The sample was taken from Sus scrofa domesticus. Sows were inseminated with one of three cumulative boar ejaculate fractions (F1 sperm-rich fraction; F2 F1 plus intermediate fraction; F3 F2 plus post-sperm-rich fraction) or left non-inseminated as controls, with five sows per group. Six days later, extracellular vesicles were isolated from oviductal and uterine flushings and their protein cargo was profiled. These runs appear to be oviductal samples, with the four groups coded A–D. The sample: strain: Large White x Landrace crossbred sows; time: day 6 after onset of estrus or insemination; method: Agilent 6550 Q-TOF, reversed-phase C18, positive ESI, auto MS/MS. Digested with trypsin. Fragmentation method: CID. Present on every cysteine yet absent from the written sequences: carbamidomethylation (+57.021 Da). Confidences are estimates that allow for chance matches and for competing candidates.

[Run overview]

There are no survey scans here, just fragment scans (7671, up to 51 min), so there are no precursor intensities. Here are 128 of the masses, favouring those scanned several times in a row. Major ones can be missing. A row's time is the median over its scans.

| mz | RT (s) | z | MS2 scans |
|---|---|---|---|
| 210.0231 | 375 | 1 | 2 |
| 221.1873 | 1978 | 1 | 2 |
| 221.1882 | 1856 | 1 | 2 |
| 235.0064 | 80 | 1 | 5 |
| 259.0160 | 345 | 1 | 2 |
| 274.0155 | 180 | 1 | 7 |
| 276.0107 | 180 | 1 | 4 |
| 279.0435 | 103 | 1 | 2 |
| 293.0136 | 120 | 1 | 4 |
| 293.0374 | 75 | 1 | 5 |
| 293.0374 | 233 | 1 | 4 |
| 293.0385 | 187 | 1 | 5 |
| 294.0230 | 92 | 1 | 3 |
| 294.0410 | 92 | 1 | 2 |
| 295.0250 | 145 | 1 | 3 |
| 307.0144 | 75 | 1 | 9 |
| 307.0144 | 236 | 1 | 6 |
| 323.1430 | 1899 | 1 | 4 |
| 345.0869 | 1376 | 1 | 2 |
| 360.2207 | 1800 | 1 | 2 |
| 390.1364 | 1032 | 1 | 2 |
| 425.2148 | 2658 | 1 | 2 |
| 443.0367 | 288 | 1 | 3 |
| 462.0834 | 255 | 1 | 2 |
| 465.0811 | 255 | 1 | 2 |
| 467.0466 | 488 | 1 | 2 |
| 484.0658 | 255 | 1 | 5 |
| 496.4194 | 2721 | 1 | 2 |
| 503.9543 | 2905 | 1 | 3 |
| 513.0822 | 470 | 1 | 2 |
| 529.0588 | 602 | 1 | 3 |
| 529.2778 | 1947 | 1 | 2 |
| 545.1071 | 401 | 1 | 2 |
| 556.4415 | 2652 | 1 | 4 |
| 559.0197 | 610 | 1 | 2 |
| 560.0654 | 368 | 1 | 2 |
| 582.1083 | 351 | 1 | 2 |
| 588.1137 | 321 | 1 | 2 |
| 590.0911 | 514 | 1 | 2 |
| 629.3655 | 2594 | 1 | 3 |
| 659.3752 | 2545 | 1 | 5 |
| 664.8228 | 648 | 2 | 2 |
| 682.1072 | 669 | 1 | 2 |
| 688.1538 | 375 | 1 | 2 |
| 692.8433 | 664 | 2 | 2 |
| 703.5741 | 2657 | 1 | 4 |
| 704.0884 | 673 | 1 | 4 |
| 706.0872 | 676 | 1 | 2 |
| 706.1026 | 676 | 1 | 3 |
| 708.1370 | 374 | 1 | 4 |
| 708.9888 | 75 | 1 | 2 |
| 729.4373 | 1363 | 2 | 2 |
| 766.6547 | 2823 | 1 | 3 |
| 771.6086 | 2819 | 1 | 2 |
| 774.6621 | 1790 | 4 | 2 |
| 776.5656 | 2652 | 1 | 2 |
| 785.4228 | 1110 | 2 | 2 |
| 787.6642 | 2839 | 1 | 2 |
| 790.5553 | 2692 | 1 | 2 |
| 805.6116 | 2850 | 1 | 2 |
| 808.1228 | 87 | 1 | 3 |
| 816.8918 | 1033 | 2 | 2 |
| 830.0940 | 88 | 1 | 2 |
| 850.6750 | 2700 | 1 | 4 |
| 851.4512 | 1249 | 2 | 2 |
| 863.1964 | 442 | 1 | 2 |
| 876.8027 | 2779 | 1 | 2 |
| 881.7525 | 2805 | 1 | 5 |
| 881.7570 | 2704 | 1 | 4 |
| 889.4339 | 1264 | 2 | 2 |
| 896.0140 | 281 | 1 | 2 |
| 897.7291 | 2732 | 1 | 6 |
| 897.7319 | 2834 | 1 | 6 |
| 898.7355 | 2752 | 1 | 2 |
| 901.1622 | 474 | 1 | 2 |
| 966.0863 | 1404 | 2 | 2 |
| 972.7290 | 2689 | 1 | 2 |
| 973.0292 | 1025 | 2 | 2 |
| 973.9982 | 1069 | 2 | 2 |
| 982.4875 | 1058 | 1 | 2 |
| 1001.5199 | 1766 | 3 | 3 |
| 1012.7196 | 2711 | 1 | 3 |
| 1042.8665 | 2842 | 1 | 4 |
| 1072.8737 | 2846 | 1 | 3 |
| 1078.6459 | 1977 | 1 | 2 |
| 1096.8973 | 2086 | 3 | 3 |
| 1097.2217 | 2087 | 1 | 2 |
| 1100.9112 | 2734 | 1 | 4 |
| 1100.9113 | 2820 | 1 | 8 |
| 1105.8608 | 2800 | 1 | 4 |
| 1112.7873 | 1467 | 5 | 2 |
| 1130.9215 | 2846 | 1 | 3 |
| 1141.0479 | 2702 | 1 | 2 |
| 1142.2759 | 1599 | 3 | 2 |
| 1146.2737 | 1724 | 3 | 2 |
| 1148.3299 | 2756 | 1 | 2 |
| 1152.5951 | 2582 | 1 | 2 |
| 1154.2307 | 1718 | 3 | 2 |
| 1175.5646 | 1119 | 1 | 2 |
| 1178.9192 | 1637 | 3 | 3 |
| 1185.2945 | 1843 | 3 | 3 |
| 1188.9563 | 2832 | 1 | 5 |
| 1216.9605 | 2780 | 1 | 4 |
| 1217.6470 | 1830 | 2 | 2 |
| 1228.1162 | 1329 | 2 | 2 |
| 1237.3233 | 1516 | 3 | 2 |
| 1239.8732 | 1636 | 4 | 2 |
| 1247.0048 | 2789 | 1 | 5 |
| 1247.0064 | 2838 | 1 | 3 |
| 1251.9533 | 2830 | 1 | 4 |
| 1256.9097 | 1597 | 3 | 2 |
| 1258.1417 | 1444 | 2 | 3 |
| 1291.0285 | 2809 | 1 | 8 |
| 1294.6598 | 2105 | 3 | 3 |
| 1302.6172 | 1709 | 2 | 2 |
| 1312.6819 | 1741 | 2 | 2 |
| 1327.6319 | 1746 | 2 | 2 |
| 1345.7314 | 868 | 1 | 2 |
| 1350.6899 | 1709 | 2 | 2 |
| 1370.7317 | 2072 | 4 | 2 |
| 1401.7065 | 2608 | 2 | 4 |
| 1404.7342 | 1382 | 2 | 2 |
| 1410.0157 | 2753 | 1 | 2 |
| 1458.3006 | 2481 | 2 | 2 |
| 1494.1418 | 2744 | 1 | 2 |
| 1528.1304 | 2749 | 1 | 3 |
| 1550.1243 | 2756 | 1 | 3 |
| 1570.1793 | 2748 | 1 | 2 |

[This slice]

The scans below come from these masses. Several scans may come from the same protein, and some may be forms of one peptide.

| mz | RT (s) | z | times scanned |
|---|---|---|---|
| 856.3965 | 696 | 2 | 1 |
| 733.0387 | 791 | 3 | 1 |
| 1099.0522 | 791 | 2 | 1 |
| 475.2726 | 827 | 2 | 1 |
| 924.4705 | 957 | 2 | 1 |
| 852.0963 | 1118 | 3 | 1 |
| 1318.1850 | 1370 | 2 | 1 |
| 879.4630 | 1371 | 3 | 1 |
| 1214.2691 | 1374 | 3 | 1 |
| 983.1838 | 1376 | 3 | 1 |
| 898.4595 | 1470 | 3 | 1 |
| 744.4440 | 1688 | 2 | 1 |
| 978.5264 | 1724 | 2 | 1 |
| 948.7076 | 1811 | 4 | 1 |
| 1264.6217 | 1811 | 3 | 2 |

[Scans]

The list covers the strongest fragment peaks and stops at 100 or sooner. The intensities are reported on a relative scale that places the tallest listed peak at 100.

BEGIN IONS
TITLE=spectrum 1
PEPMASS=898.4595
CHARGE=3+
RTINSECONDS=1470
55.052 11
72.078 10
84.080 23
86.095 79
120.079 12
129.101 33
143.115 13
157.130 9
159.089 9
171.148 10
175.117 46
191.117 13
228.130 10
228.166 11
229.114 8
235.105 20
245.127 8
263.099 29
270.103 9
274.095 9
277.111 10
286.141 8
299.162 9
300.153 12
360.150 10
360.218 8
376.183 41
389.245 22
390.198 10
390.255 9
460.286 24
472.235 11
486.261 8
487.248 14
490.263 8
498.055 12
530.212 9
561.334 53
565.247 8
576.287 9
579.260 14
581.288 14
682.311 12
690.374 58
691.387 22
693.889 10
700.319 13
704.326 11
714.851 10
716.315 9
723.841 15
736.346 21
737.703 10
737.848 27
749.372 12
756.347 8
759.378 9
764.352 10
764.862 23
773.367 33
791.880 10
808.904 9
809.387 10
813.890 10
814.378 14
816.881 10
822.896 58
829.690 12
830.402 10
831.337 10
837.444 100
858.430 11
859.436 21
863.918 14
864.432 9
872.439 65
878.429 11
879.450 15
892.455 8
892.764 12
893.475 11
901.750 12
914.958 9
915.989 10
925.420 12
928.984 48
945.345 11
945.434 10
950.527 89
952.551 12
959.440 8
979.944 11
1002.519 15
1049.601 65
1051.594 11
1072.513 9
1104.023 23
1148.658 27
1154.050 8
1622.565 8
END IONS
Proposed sequence: VKEDEDDKTVSDLAVVLFETATLR
Conf.: 0.99
Matched peaks: 84.080 [immonium K-NH3] | 86.095 [immonium L/I] | 120.079 [immonium F] | 175.117 [y1] | 228.166 [b2] | 300.153 [int(DLA)] | 389.245 [y3] | 390.198 [int(LFE)] | 460.286 [y4] | 472.235 [b4] | 561.334 [y5] | 690.374 [y6] | 716.315 [b6] | 737.848 [b13^2] | 764.352 [b14-H2O^2] | 764.862 [b14-NH3^2] | 773.367 [b14^2] | 813.890 [b15-H2O^2] | 814.378 [b15-NH3^2] | 822.896 [b15^2] | 831.337 [b7] | 837.444 [y7] | 863.918 [b16-NH3^2] | 872.439 [b16^2] | 892.455 [prec-H2O^3] | 928.984 [b17^2] | 950.527 [y8] | 959.440 [b8] | 1002.519 [b18^2] | 1049.601 [y9] | 1148.658 [y10]

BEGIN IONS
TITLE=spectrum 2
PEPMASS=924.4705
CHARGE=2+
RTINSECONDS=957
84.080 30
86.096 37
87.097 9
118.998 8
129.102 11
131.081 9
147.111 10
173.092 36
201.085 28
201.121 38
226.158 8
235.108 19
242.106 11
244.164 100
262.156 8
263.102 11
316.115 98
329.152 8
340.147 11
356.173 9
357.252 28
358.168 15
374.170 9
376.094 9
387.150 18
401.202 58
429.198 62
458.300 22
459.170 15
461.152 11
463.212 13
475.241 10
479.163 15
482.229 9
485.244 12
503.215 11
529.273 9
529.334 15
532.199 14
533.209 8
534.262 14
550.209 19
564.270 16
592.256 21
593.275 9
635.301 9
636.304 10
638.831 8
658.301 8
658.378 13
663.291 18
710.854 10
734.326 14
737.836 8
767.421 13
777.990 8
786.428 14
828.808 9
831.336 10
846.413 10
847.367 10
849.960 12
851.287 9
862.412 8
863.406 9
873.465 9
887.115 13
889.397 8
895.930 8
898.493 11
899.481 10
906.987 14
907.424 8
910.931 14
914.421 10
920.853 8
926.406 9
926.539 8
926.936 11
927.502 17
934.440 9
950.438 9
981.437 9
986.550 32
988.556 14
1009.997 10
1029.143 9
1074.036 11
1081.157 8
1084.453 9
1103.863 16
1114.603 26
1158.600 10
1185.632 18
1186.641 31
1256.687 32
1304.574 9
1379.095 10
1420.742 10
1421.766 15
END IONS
Proposed sequence: AEDIYAAQSLQEATLPK
Conf.: 0.99
Matched peaks: 84.080 [immonium K-NH3] | 86.096 [immonium L/I] | 129.102 [y1-H2O] | 147.111 [y1] | 173.092 [a2] | 201.085 [b2] | 244.164 [y2] | 316.115 [b3] | 357.252 [y3] | 358.168 [int(AAQS)] | 401.202 [a4] | 429.198 [b4] | 458.300 [y4] | 529.334 [y5] | 592.256 [b5] | 635.301 [a6] | 658.378 [y6] | 663.291 [b6] | 734.326 [b7] | 786.428 [y7] | 986.550 [y9] | 1114.603 [y10] | 1185.632 [y11] | 1256.687 [y12]

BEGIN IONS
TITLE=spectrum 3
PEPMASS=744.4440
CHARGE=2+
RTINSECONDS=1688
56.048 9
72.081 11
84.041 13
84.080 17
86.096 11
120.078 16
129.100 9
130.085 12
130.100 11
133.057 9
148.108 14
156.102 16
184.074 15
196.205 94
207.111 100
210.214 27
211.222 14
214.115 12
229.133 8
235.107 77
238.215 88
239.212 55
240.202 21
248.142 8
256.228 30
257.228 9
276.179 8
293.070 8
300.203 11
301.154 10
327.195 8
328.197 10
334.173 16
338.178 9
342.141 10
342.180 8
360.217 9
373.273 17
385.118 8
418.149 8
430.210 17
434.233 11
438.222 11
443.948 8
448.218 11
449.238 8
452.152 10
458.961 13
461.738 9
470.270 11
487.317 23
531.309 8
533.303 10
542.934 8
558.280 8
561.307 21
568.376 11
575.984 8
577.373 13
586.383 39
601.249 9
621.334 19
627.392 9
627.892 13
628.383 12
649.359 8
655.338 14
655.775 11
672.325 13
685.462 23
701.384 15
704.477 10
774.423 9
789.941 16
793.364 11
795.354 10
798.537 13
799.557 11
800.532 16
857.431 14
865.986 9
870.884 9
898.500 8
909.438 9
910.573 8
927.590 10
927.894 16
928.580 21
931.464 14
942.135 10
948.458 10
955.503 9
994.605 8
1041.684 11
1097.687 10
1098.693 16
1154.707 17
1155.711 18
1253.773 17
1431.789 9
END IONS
Proposed sequence: SFVGGLELVVNLLK
Conf.: 0.99
Matched peaks: 72.081 [immonium V] | 84.080 [immonium K-NH3] | 86.096 [immonium L/I] | 120.078 [immonium F] | 130.085 [y1-NH3] | 207.111 [a2] | 214.115 [int(VGG)] | 235.107 [b2] | 334.173 [b3] | 373.273 [y3] | 430.210 [b5-H2O] | 448.218 [b5] | 487.317 [y4] | 533.303 [a6] | 561.307 [b6] | 586.383 [y5] | 627.392 [y12^2] | 627.892 [y12^2 iso1] | 672.325 [b7-H2O] | 685.462 [y6] | 798.537 [y7] | 927.590 [y8] | 1097.687 [y10] | 1154.707 [y11] | 1155.711 [y11 iso1] | 1253.773 [y12]

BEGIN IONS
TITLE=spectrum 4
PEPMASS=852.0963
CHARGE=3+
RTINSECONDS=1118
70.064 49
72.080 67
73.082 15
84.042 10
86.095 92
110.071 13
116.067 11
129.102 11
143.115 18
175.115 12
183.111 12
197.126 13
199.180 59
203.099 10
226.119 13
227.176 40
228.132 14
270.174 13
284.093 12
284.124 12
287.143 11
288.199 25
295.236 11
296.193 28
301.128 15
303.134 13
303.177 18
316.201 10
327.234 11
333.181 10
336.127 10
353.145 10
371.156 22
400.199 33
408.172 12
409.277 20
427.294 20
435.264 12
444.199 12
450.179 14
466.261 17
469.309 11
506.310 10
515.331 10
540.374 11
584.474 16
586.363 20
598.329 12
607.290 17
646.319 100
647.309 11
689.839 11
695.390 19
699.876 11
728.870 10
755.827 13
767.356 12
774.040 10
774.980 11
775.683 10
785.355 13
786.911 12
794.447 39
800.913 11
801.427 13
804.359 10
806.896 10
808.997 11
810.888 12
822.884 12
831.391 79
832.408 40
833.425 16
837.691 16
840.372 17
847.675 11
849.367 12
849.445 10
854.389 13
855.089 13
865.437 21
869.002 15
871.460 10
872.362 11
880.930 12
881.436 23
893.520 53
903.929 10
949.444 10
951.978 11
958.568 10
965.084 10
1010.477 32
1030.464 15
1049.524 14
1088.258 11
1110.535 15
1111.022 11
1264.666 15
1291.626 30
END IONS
Proposed sequence: YHVPVVVVPEGSPSDTQEQAFLR
Conf.: 0.99
Matched peaks: 70.064 [immonium P] | 72.080 [immonium V] | 73.082 [immonium V iso1] | 86.095 [immonium L/I] | 110.071 [immonium H] | 284.124 [int(PEG)] | 288.199 [y2] | 301.128 [b2] | 371.156 [int(PEGS)] | 400.199 [b3] | 435.264 [y3] | 506.310 [y4] | 646.319 [y11^2] | 689.839 [y12^2] | 695.390 [b6] | 794.447 [b7] | 822.884 [y15-NH3^2] | 831.391 [y15^2] | 832.408 [b16^2] | 880.930 [y16^2] | 881.436 [y16^2 iso1] | 893.520 [b8] | 951.978 [b18-H2O^2] | 1291.626 [y11]

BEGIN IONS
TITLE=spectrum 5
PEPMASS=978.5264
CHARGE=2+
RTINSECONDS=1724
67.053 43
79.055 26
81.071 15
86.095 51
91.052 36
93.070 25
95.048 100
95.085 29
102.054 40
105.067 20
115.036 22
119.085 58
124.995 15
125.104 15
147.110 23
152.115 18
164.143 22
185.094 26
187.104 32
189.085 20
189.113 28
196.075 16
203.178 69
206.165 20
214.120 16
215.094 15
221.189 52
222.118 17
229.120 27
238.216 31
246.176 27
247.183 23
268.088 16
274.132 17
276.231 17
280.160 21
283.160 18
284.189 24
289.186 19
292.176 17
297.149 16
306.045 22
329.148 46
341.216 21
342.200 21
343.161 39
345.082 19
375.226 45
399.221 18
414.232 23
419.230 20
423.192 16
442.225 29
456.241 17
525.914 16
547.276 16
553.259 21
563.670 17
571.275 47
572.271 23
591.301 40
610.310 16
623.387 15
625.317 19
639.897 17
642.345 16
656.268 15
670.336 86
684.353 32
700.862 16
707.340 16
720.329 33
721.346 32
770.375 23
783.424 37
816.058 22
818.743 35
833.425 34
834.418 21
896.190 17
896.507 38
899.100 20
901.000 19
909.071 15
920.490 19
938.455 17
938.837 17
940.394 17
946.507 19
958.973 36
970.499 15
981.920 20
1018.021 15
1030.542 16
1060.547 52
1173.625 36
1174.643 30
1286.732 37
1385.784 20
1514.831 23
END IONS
Proposed sequence: DVGGLEVLINLLETDEVK
Conf.: 0.99
Matched peaks: 86.095 [immonium L/I] | 102.054 [immonium E] | 214.120 [int(VGG)] | 329.148 [b4] | 341.216 [int(LIN)] | 342.200 [int(LEV)] | 375.226 [y3] | 399.221 [int(GLEV)] | 414.232 [a5] | 442.225 [b5] | 553.259 [b6-H2O] | 571.275 [b6] | 591.301 [y5] | 642.345 [a7] | 670.336 [b7] | 720.329 [y6] | 783.424 [b8] | 833.425 [y7] | 896.507 [b9] | 946.507 [y8] | 1060.547 [y9] | 1173.625 [y10] | 1286.732 [y11] | 1385.784 [y12] | 1514.831 [y13]

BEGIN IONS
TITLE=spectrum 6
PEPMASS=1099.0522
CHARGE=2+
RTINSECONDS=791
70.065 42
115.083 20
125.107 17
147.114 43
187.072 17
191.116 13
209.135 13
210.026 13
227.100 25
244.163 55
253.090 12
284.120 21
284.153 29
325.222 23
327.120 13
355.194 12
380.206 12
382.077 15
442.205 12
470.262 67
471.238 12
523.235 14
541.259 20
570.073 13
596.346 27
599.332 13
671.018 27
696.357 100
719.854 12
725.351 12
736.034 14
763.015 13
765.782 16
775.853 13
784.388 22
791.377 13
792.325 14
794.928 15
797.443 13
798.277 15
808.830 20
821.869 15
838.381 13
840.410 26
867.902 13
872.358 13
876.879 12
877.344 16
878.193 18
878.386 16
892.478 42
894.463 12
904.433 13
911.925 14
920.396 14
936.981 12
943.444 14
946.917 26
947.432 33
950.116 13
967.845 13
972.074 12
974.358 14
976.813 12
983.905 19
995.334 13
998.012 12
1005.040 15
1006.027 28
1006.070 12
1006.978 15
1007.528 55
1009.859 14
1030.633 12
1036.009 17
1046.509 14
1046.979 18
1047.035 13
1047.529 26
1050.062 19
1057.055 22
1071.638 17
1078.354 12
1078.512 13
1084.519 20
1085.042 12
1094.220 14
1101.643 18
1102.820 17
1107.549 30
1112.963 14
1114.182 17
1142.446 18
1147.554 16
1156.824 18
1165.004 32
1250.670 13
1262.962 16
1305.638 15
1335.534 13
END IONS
Proposed sequence: GEPVSADKYVTSAPVPEPEPK
Conf.: 0.99
Matched peaks: 70.065 [immonium P] | 147.114 [y1] | 187.072 [b2] | 244.163 [y2] | 284.120 [b3] | 355.194 [y3-H2O] | 470.262 [y4] | 541.259 [b6] | 696.357 [y6] | 784.388 [b8] | 892.478 [y8] | 904.433 [b18-NH3^2] | 947.432 [b9] | 1006.027 [y19^2] | 1046.509 [b10] | 1147.554 [b11] | 1250.670 [y12] | 1305.638 [b13]

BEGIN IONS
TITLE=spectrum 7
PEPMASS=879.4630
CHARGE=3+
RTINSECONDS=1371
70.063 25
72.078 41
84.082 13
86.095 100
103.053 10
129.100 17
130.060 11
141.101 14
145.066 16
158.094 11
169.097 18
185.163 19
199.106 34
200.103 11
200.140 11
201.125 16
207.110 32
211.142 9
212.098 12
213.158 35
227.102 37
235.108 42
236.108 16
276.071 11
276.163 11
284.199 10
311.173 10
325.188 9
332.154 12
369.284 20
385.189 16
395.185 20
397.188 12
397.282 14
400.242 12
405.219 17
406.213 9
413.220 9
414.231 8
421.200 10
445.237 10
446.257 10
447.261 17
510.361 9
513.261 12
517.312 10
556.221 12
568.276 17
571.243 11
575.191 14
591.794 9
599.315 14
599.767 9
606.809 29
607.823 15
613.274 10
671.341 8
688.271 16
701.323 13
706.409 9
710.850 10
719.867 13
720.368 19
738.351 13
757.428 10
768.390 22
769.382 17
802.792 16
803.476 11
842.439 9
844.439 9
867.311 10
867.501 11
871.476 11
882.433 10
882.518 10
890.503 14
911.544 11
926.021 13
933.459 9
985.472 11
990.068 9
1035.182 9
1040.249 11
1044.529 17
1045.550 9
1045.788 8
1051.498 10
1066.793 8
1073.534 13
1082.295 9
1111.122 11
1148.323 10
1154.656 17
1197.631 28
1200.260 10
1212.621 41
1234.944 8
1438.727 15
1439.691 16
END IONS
Proposed sequence: LVALLDCGQNLPEPAYLSLYETR with an M+1 precursor
Conf.: 0.98
Matched peaks: 70.063 [immonium P] | 86.095 [immonium L/I] | 158.094 [y1-NH3] | 185.163 [a2] | 213.158 [b2] | 276.163 [y2] | 284.199 [b3] | 325.188 [int(NLP)] | 369.284 [a4] | 397.282 [b4] | 510.361 [b5] | 568.276 [y4] | 606.809 [y10^2] | 671.341 [y11^2] | 710.850 [y12-H2O^2] | 719.867 [y12^2] | 720.368 [y12^2 iso1] | 768.390 [y6] | 842.439 [b8] | 1044.529 [y8] | 1197.631 [b11] | 1212.621 [y10] | 1438.727 [y12]

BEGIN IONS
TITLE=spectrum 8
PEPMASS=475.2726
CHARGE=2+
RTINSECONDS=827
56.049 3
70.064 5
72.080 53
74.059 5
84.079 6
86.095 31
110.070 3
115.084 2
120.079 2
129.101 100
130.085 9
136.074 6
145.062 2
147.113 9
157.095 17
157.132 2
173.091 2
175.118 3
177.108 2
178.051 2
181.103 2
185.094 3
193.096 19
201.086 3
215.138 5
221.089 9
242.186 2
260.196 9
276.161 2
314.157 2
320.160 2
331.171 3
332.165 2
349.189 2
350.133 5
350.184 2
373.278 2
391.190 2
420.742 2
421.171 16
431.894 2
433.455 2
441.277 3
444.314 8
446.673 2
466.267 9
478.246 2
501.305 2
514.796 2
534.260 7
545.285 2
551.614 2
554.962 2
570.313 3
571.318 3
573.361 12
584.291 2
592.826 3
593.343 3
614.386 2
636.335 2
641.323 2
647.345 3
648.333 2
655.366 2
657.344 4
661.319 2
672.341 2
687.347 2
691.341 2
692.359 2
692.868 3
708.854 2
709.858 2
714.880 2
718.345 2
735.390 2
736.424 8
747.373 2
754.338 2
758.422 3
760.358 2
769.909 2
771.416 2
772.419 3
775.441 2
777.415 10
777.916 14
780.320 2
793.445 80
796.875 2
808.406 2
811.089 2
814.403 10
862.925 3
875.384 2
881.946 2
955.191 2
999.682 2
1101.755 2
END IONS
Proposed sequence: GVGYEAILK
Conf.: 0.99
Matched peaks: 72.080 [immonium V] | 86.095 [immonium L/I] | 129.101 [a2] | 130.085 [y1-NH3] | 136.074 [immonium Y] | 147.113 [y1] | 157.095 [b2] | 173.091 [int(EA-CO)] | 201.086 [int(EA)] | 242.186 [y2-H2O] | 260.196 [y2] | 320.160 [int(VGY)] | 350.133 [int(GYE)] | 373.278 [y3] | 421.171 [int(GYEA)] | 444.314 [y4] | 466.267 [prec-H2O^2] | 573.361 [y5] | 672.341 [b7-H2O] | 736.424 [y6] | 775.441 [y7-H2O] | 793.445 [y7]

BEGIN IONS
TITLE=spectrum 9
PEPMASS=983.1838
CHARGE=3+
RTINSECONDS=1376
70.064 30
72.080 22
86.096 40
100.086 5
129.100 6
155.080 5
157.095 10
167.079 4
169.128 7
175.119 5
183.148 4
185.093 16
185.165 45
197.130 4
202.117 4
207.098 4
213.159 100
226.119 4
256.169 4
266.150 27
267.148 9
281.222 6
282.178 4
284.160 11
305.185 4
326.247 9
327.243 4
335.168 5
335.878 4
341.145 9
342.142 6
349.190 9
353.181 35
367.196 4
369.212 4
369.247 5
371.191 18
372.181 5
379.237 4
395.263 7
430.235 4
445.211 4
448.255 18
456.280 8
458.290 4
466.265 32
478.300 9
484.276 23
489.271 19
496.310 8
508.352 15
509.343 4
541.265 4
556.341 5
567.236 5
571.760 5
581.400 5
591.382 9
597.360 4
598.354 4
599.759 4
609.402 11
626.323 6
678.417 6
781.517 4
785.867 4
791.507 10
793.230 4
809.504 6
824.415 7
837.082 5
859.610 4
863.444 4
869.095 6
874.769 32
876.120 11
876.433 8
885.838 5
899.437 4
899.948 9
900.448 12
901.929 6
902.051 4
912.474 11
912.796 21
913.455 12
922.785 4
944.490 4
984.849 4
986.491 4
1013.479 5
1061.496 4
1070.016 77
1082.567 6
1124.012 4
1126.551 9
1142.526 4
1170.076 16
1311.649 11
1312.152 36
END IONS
Proposed sequence: VLLPSVSIPQDPEAFLVCEVQHPSGTK
Conf.: 0.90
Matched peaks: 70.064 [immonium P] | 72.080 [immonium V] | 86.096 [immonium L/I] | 185.093 [int(PS)] | 185.165 [a2] | 213.159 [b2] | 226.119 [int(PQ)] | 266.150 [int(PSV-H2O)] | 284.160 [int(PSV)] | 305.185 [y3] | 326.247 [b3] | 341.145 [int(PQD)] | 371.191 [int(PSVS)] | 445.211 [int(PEAF)] | 484.276 [int(PSVSI)] | 489.271 [y5] | 571.760 [y10^2] | 581.400 [a6] | 591.382 [b6-H2O] | 609.402 [b6] | 626.323 [y6] | 678.417 [b7-H2O] | 781.517 [a8] | 791.507 [b8-H2O] | 809.504 [b8] | 874.769 [y24^3] | 899.948 [y16^2] | 900.448 [y16^2 iso1] | 1061.496 [y19-NH3^2] | 1070.016 [y19^2] | 1126.551 [y20^2] | 1142.526 [y10] | 1170.076 [y21^2] | 1311.649 [y24^2]

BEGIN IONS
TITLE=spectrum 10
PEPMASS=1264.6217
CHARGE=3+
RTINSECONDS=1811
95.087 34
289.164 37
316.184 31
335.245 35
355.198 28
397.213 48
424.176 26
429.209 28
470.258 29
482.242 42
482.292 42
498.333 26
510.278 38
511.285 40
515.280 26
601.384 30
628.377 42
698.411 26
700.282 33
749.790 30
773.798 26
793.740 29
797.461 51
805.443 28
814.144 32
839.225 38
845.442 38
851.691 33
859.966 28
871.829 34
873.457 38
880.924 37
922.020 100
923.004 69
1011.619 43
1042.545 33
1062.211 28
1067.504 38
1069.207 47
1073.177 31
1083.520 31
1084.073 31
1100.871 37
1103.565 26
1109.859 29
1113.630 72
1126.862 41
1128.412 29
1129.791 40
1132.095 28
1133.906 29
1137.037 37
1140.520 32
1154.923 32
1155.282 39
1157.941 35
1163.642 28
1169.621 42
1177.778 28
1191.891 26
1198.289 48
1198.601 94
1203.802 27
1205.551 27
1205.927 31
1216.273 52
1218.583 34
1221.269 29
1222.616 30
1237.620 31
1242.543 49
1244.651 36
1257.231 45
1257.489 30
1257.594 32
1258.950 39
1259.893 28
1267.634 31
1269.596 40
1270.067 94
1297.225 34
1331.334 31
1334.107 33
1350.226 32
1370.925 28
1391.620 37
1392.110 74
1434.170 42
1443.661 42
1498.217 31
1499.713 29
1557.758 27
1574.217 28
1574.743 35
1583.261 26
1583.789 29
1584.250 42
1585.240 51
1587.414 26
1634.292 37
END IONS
Proposed sequence: AIETLVGLLTDQPEEVLVNVVGALGECCQEHENR
Conf.: 0.60
Runners-up: something else 0.40
Matched peaks: 289.164 [y2] | 397.213 [b4-H2O] | 1011.619 [b10] | 1083.520 [y19-NH3^2] | 1258.950 [prec-NH3^3] | 1269.596 [y22^2] | 1498.217 [y26^2] | 1574.743 [y28-NH3^2] | 1583.261 [y28^2]

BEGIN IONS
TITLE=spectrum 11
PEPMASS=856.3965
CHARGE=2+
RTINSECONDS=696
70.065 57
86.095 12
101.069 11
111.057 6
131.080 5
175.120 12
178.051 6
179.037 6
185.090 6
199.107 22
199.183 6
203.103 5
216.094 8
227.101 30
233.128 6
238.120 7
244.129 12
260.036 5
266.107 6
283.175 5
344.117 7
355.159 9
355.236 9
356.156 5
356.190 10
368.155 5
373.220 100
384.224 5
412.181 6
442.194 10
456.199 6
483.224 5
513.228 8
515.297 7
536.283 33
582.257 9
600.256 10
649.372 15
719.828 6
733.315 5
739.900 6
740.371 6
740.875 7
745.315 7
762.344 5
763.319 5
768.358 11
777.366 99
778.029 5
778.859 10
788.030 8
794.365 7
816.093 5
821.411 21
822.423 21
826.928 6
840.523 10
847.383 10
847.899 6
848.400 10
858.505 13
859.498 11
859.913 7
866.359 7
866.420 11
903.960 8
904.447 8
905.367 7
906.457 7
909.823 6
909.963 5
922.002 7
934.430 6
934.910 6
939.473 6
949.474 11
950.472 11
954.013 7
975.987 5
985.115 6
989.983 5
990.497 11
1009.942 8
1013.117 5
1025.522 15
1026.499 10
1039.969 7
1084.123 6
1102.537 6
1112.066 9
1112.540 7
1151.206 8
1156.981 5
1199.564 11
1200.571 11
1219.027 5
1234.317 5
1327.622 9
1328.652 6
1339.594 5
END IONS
Proposed sequence: ASPEQSYQGDLYPTR
Conf.: 0.99
Matched peaks: 70.065 [immonium P] | 86.095 [immonium L/I] | 131.080 [a2] | 175.120 [y1] | 199.107 [int(PT)] | 227.101 [int(PE)] | 238.120 [b3-H2O] | 355.159 [int(PEQ)] | 356.190 [y3-NH3] | 373.220 [y3] | 442.194 [int(SPEQ)] | 513.228 [b5] | 536.283 [y4] | 582.257 [b6-H2O] | 600.256 [b6] | 649.372 [y5] | 719.828 [y12-H2O^2] | 733.315 [int(PEQSYQ)] | 745.315 [b7-H2O] | 763.319 [b7] | 768.358 [y13-H2O^2] | 777.366 [y13^2] | 821.411 [y7] | 847.383 [prec-H2O^2] | 847.899 [prec-NH3^2] | 848.400 [prec-NH3^2 iso1] | 949.474 [y8] | 950.472 [y8 iso1] | 1112.540 [y9] | 1199.564 [y10] | 1200.571 [y10 iso1] | 1327.622 [y11] | 1339.594 [b12]

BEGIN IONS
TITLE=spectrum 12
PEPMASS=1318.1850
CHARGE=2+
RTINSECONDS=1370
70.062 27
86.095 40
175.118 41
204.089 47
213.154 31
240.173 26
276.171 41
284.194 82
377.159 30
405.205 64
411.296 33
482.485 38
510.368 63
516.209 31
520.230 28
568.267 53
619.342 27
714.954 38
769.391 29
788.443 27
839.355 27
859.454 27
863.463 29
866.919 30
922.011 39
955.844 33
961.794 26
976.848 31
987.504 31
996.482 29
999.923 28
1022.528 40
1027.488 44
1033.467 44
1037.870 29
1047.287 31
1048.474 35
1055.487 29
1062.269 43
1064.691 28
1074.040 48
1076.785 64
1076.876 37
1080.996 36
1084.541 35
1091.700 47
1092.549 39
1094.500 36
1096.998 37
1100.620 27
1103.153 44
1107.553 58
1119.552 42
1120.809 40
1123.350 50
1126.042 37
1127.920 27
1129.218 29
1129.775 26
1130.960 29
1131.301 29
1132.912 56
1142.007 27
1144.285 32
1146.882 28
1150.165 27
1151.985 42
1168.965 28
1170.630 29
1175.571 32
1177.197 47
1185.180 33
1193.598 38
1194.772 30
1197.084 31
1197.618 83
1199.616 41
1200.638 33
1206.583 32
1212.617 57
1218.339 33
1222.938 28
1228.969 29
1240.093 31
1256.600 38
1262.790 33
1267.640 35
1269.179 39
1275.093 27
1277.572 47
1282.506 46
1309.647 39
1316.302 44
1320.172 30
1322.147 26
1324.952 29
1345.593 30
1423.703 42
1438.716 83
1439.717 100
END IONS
Proposed sequence: LVALLDCGQNLPEPAYLSLYETR
Conf.: 0.90
Matched peaks: 70.062 [immonium P] | 86.095 [immonium L/I] | 175.118 [y1] | 213.154 [b2] | 276.171 [y2] | 284.194 [b3] | 405.205 [y3] | 510.368 [b5] | 568.267 [y4] | 863.463 [y7-H2O] | 1027.488 [y8-NH3] | 1084.541 [b10] | 1197.618 [b11] | 1212.617 [y10] | 1309.647 [prec-NH3^2] | 1423.703 [b13] | 1438.716 [y12] | 1439.717 [y12 iso1]

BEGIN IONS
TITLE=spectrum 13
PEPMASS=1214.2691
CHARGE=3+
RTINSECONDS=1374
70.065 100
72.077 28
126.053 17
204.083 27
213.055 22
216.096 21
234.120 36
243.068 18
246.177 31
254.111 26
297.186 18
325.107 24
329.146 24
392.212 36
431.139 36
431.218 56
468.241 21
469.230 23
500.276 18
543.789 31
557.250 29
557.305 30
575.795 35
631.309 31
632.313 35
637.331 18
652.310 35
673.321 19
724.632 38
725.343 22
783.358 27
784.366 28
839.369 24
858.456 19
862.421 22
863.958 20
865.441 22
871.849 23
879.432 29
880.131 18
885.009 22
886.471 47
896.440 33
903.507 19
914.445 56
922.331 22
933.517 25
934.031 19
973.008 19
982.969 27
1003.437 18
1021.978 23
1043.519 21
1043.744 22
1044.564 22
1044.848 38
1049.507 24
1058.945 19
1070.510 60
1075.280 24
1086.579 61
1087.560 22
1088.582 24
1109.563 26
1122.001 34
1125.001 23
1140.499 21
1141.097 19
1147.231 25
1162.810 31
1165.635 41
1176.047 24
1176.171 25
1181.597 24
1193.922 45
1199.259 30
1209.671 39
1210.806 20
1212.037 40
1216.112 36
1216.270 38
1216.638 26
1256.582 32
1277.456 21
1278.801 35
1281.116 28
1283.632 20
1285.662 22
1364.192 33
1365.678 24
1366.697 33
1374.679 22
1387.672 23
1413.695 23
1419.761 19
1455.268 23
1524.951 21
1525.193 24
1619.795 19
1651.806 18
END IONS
Proposed sequence: EGSLGDELLPLGYAEPELQEGASAGAPSPTLELSSR
Conf.: 0.60
Runners-up: something else 0.40
Matched peaks: 70.065 [immonium P] | 543.789 [y10^2] | 783.358 [b8-H2O] | 784.366 [b8-H2O iso1] | 879.432 [y18^2] | 896.440 [b9-H2O] | 914.445 [b9] | 1086.579 [y10] | 1181.597 [b12] | 1285.662 [y13] | 1364.192 [y27^2]

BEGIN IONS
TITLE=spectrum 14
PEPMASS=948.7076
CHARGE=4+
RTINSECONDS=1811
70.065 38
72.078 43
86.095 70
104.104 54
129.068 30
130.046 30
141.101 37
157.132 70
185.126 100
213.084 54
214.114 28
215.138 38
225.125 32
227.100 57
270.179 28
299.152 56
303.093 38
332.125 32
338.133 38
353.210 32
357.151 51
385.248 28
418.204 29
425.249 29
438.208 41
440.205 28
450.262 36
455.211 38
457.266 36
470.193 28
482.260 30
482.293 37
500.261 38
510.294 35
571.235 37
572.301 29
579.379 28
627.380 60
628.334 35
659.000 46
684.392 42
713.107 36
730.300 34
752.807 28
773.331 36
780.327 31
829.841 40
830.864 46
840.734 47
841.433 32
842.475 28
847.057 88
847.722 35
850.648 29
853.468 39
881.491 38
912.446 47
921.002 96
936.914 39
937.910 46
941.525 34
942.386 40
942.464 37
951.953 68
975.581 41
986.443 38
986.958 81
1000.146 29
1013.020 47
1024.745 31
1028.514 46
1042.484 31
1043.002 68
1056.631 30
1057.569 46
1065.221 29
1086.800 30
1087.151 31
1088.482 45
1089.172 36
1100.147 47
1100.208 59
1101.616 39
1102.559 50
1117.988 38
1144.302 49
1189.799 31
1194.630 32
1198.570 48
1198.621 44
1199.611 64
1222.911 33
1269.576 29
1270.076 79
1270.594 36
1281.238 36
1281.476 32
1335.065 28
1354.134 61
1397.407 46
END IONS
Proposed sequence: AIETLVGLLTDQPEEVLVNVVGALGECCQEHENR
Conf.: 0.60
Runners-up: something else 0.40
Matched peaks: 70.065 [immonium P] | 72.078 [immonium V] | 86.095 [immonium L/I] | 157.132 [a2] | 185.126 [b2] | 418.204 [y3] | 510.294 [b5-H2O] | 627.380 [b6] | 684.392 [b7] | 780.327 [y13^2] | 829.841 [y14^2] | 1042.484 [y18^2] | 1269.576 [y22^2] | 1270.076 [y22^2 iso1]

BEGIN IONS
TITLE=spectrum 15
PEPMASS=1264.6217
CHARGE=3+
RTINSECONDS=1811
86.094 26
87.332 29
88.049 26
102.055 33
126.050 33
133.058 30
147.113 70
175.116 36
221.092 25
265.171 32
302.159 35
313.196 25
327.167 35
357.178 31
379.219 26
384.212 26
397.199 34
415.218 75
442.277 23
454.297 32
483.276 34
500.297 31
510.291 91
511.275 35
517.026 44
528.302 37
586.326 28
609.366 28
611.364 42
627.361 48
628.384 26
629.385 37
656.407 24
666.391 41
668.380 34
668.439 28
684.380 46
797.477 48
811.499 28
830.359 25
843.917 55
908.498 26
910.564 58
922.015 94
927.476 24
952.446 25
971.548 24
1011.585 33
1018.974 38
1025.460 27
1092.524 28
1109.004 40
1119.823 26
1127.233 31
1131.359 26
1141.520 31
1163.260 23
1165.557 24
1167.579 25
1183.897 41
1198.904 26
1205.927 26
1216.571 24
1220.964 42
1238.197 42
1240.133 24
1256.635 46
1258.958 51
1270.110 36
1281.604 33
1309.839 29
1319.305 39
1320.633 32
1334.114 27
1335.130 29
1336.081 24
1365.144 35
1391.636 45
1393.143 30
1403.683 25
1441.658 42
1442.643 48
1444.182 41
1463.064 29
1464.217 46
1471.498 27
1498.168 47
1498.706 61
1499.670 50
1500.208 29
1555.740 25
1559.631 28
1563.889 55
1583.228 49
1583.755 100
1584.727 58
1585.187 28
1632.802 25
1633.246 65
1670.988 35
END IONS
Proposed sequence: AIETLVGLLTDQPEEVLVNVVGALGECCQEHENR
Conf.: 0.60
Runners-up: something else 0.40
Matched peaks: 86.094 [immonium L/I] | 102.055 [immonium E] | 175.116 [y1] | 415.218 [b4] | 510.291 [b5-H2O] | 528.302 [b5] | 609.366 [b6-H2O] | 627.361 [b6] | 666.391 [b7-H2O] | 684.380 [b7] | 797.477 [b8] | 910.564 [b9] | 1258.958 [prec-NH3^3] | 1441.658 [y25^2] | 1498.168 [y26^2] | 1559.631 [y13] | 1583.228 [y28^2] | 1632.802 [y29^2]

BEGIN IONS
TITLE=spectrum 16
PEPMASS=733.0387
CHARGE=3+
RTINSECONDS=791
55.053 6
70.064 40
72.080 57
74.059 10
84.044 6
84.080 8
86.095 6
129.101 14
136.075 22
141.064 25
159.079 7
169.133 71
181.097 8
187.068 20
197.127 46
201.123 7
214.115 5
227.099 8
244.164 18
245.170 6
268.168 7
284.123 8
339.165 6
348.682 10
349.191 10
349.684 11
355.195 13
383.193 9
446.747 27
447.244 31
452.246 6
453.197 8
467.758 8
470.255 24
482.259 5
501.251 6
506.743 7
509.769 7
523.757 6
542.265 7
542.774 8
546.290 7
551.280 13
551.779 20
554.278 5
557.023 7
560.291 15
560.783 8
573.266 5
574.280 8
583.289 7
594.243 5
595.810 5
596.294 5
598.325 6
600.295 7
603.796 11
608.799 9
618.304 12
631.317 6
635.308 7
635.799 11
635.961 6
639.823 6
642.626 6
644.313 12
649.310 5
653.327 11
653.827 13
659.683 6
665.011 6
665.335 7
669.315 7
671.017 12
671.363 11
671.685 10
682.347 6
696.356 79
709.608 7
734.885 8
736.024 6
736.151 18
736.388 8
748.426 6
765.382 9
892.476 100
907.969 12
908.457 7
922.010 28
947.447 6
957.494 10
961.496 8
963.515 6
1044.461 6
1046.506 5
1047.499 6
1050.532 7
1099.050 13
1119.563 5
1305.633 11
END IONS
Same neutral mass as scan 6, at another charge and at about the same time. Shared peaks include scan 6's b3, b9, b10, b13, y2, y4, y6 and y8.
Proposed sequence: GEPVSADKYVTSAPVPEPEPK
Conf.: 0.99
Matched peaks: 70.064 [immonium P] | 72.080 [immonium V] | 74.059 [y1^2] | 84.044 [immonium E-H2O] | 84.080 [immonium K-NH3] | 129.101 [y1-H2O] | 136.075 [immonium Y] | 159.079 [a2] | 169.133 [int(PV-CO)] | 187.068 [b2] | 197.127 [int(PV)] | 201.123 [int(VT)] | 244.164 [y2] | 284.123 [b3] | 348.682 [y6^2] | 355.195 [y3-H2O] | 383.193 [b4] | 446.747 [y8^2] | 452.246 [y4-H2O] | 453.197 [int(PEPE)] | 470.255 [y4] | 482.259 [y9^2] | 523.757 [b10^2] | 574.280 [b11^2] | 608.799 [b12-H2O^2] | 644.313 [b13-H2O^2] | 653.327 [b13^2] | 653.827 [b13^2 iso1] | 671.017 [y19^3] | 696.356 [y6] | 892.476 [y8] | 907.969 [y17^2] | 947.447 [b9] | 957.494 [y18^2] | 963.515 [y9] | 1046.506 [b10] | 1050.532 [y10] | 1099.050 [prec^2] | 1305.633 [b13]

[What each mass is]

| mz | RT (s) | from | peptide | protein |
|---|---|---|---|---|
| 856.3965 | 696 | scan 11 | ASPEQSYQGDLYPTR | GPRC5C |
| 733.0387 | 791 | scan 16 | GEPVSADKYVTSAPVPEPEPK | Ig mu chain C region (A0A8D0SB03) |
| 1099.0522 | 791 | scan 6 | GEPVSADKYVTSAPVPEPEPK | Ig mu chain C region (A0A8D0SB03) |
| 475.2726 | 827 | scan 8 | GVGYEAILK | GPRC5C |
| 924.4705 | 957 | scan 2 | AEDIYAAQSLQEATLPK | GPRC5C |
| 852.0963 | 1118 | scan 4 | YHVPVVVVPEGSPSDTQEQAFLR | RPN2 |
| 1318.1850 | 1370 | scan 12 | LVALLDCGQNLPEPAYLSLYETR | ODAD2 |
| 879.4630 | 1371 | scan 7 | LVALLDCGQNLPEPAYLSLYETR with an M+1 precursor | ODAD2 |
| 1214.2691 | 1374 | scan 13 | EGSLGDELLPLGYAEPELQEGASAGAPSPTLELSSR (uncertain) | KCTD12, if the peptide is right |
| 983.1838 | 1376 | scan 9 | VLLPSVSIPQDPEAFLVCEVQHPSGTK | Ig mu chain C region (A0A8D0SB03) |
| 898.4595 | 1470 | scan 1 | VKEDEDDKTVSDLAVVLFETATLR | HSP90B1 |
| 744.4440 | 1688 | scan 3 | SFVGGLELVVNLLK | ODAD2 |
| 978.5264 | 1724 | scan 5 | DVGGLEVLINLLETDEVK | ODAD2 |
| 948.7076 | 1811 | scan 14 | AIETLVGLLTDQPEEVLVNVVGALGECCQEHENR (uncertain) | ODAD2, if the peptide is right |
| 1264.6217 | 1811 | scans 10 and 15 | AIETLVGLLTDQPEEVLVNVVGALGECCQEHENR (uncertain) | ODAD2, if the peptide is right |

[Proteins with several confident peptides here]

- Scans 2, 8 and 11: 3 peptides of G protein-coupled receptor class C group 5 member C (GPRC5C, A0A287BM30). These scans cover residues 352-375 and 456-472 of its 487 residues.
- Scans 3, 5, 7 and 12: 3 peptides of Outer dynein arm-docking complex subunit 2 (ODAD2, A0A480NQN9). These scans cover residues 496-513, 585-607 and 882-895 of its 1048 residues. Scans 10, 14 and 15 may belong here too.
- Scans 6, 9 and 16: 2 peptides of Ig mu chain C region (A0A8D0SB03). These scans cover residues 143-169 and 440-460 of its 526 residues.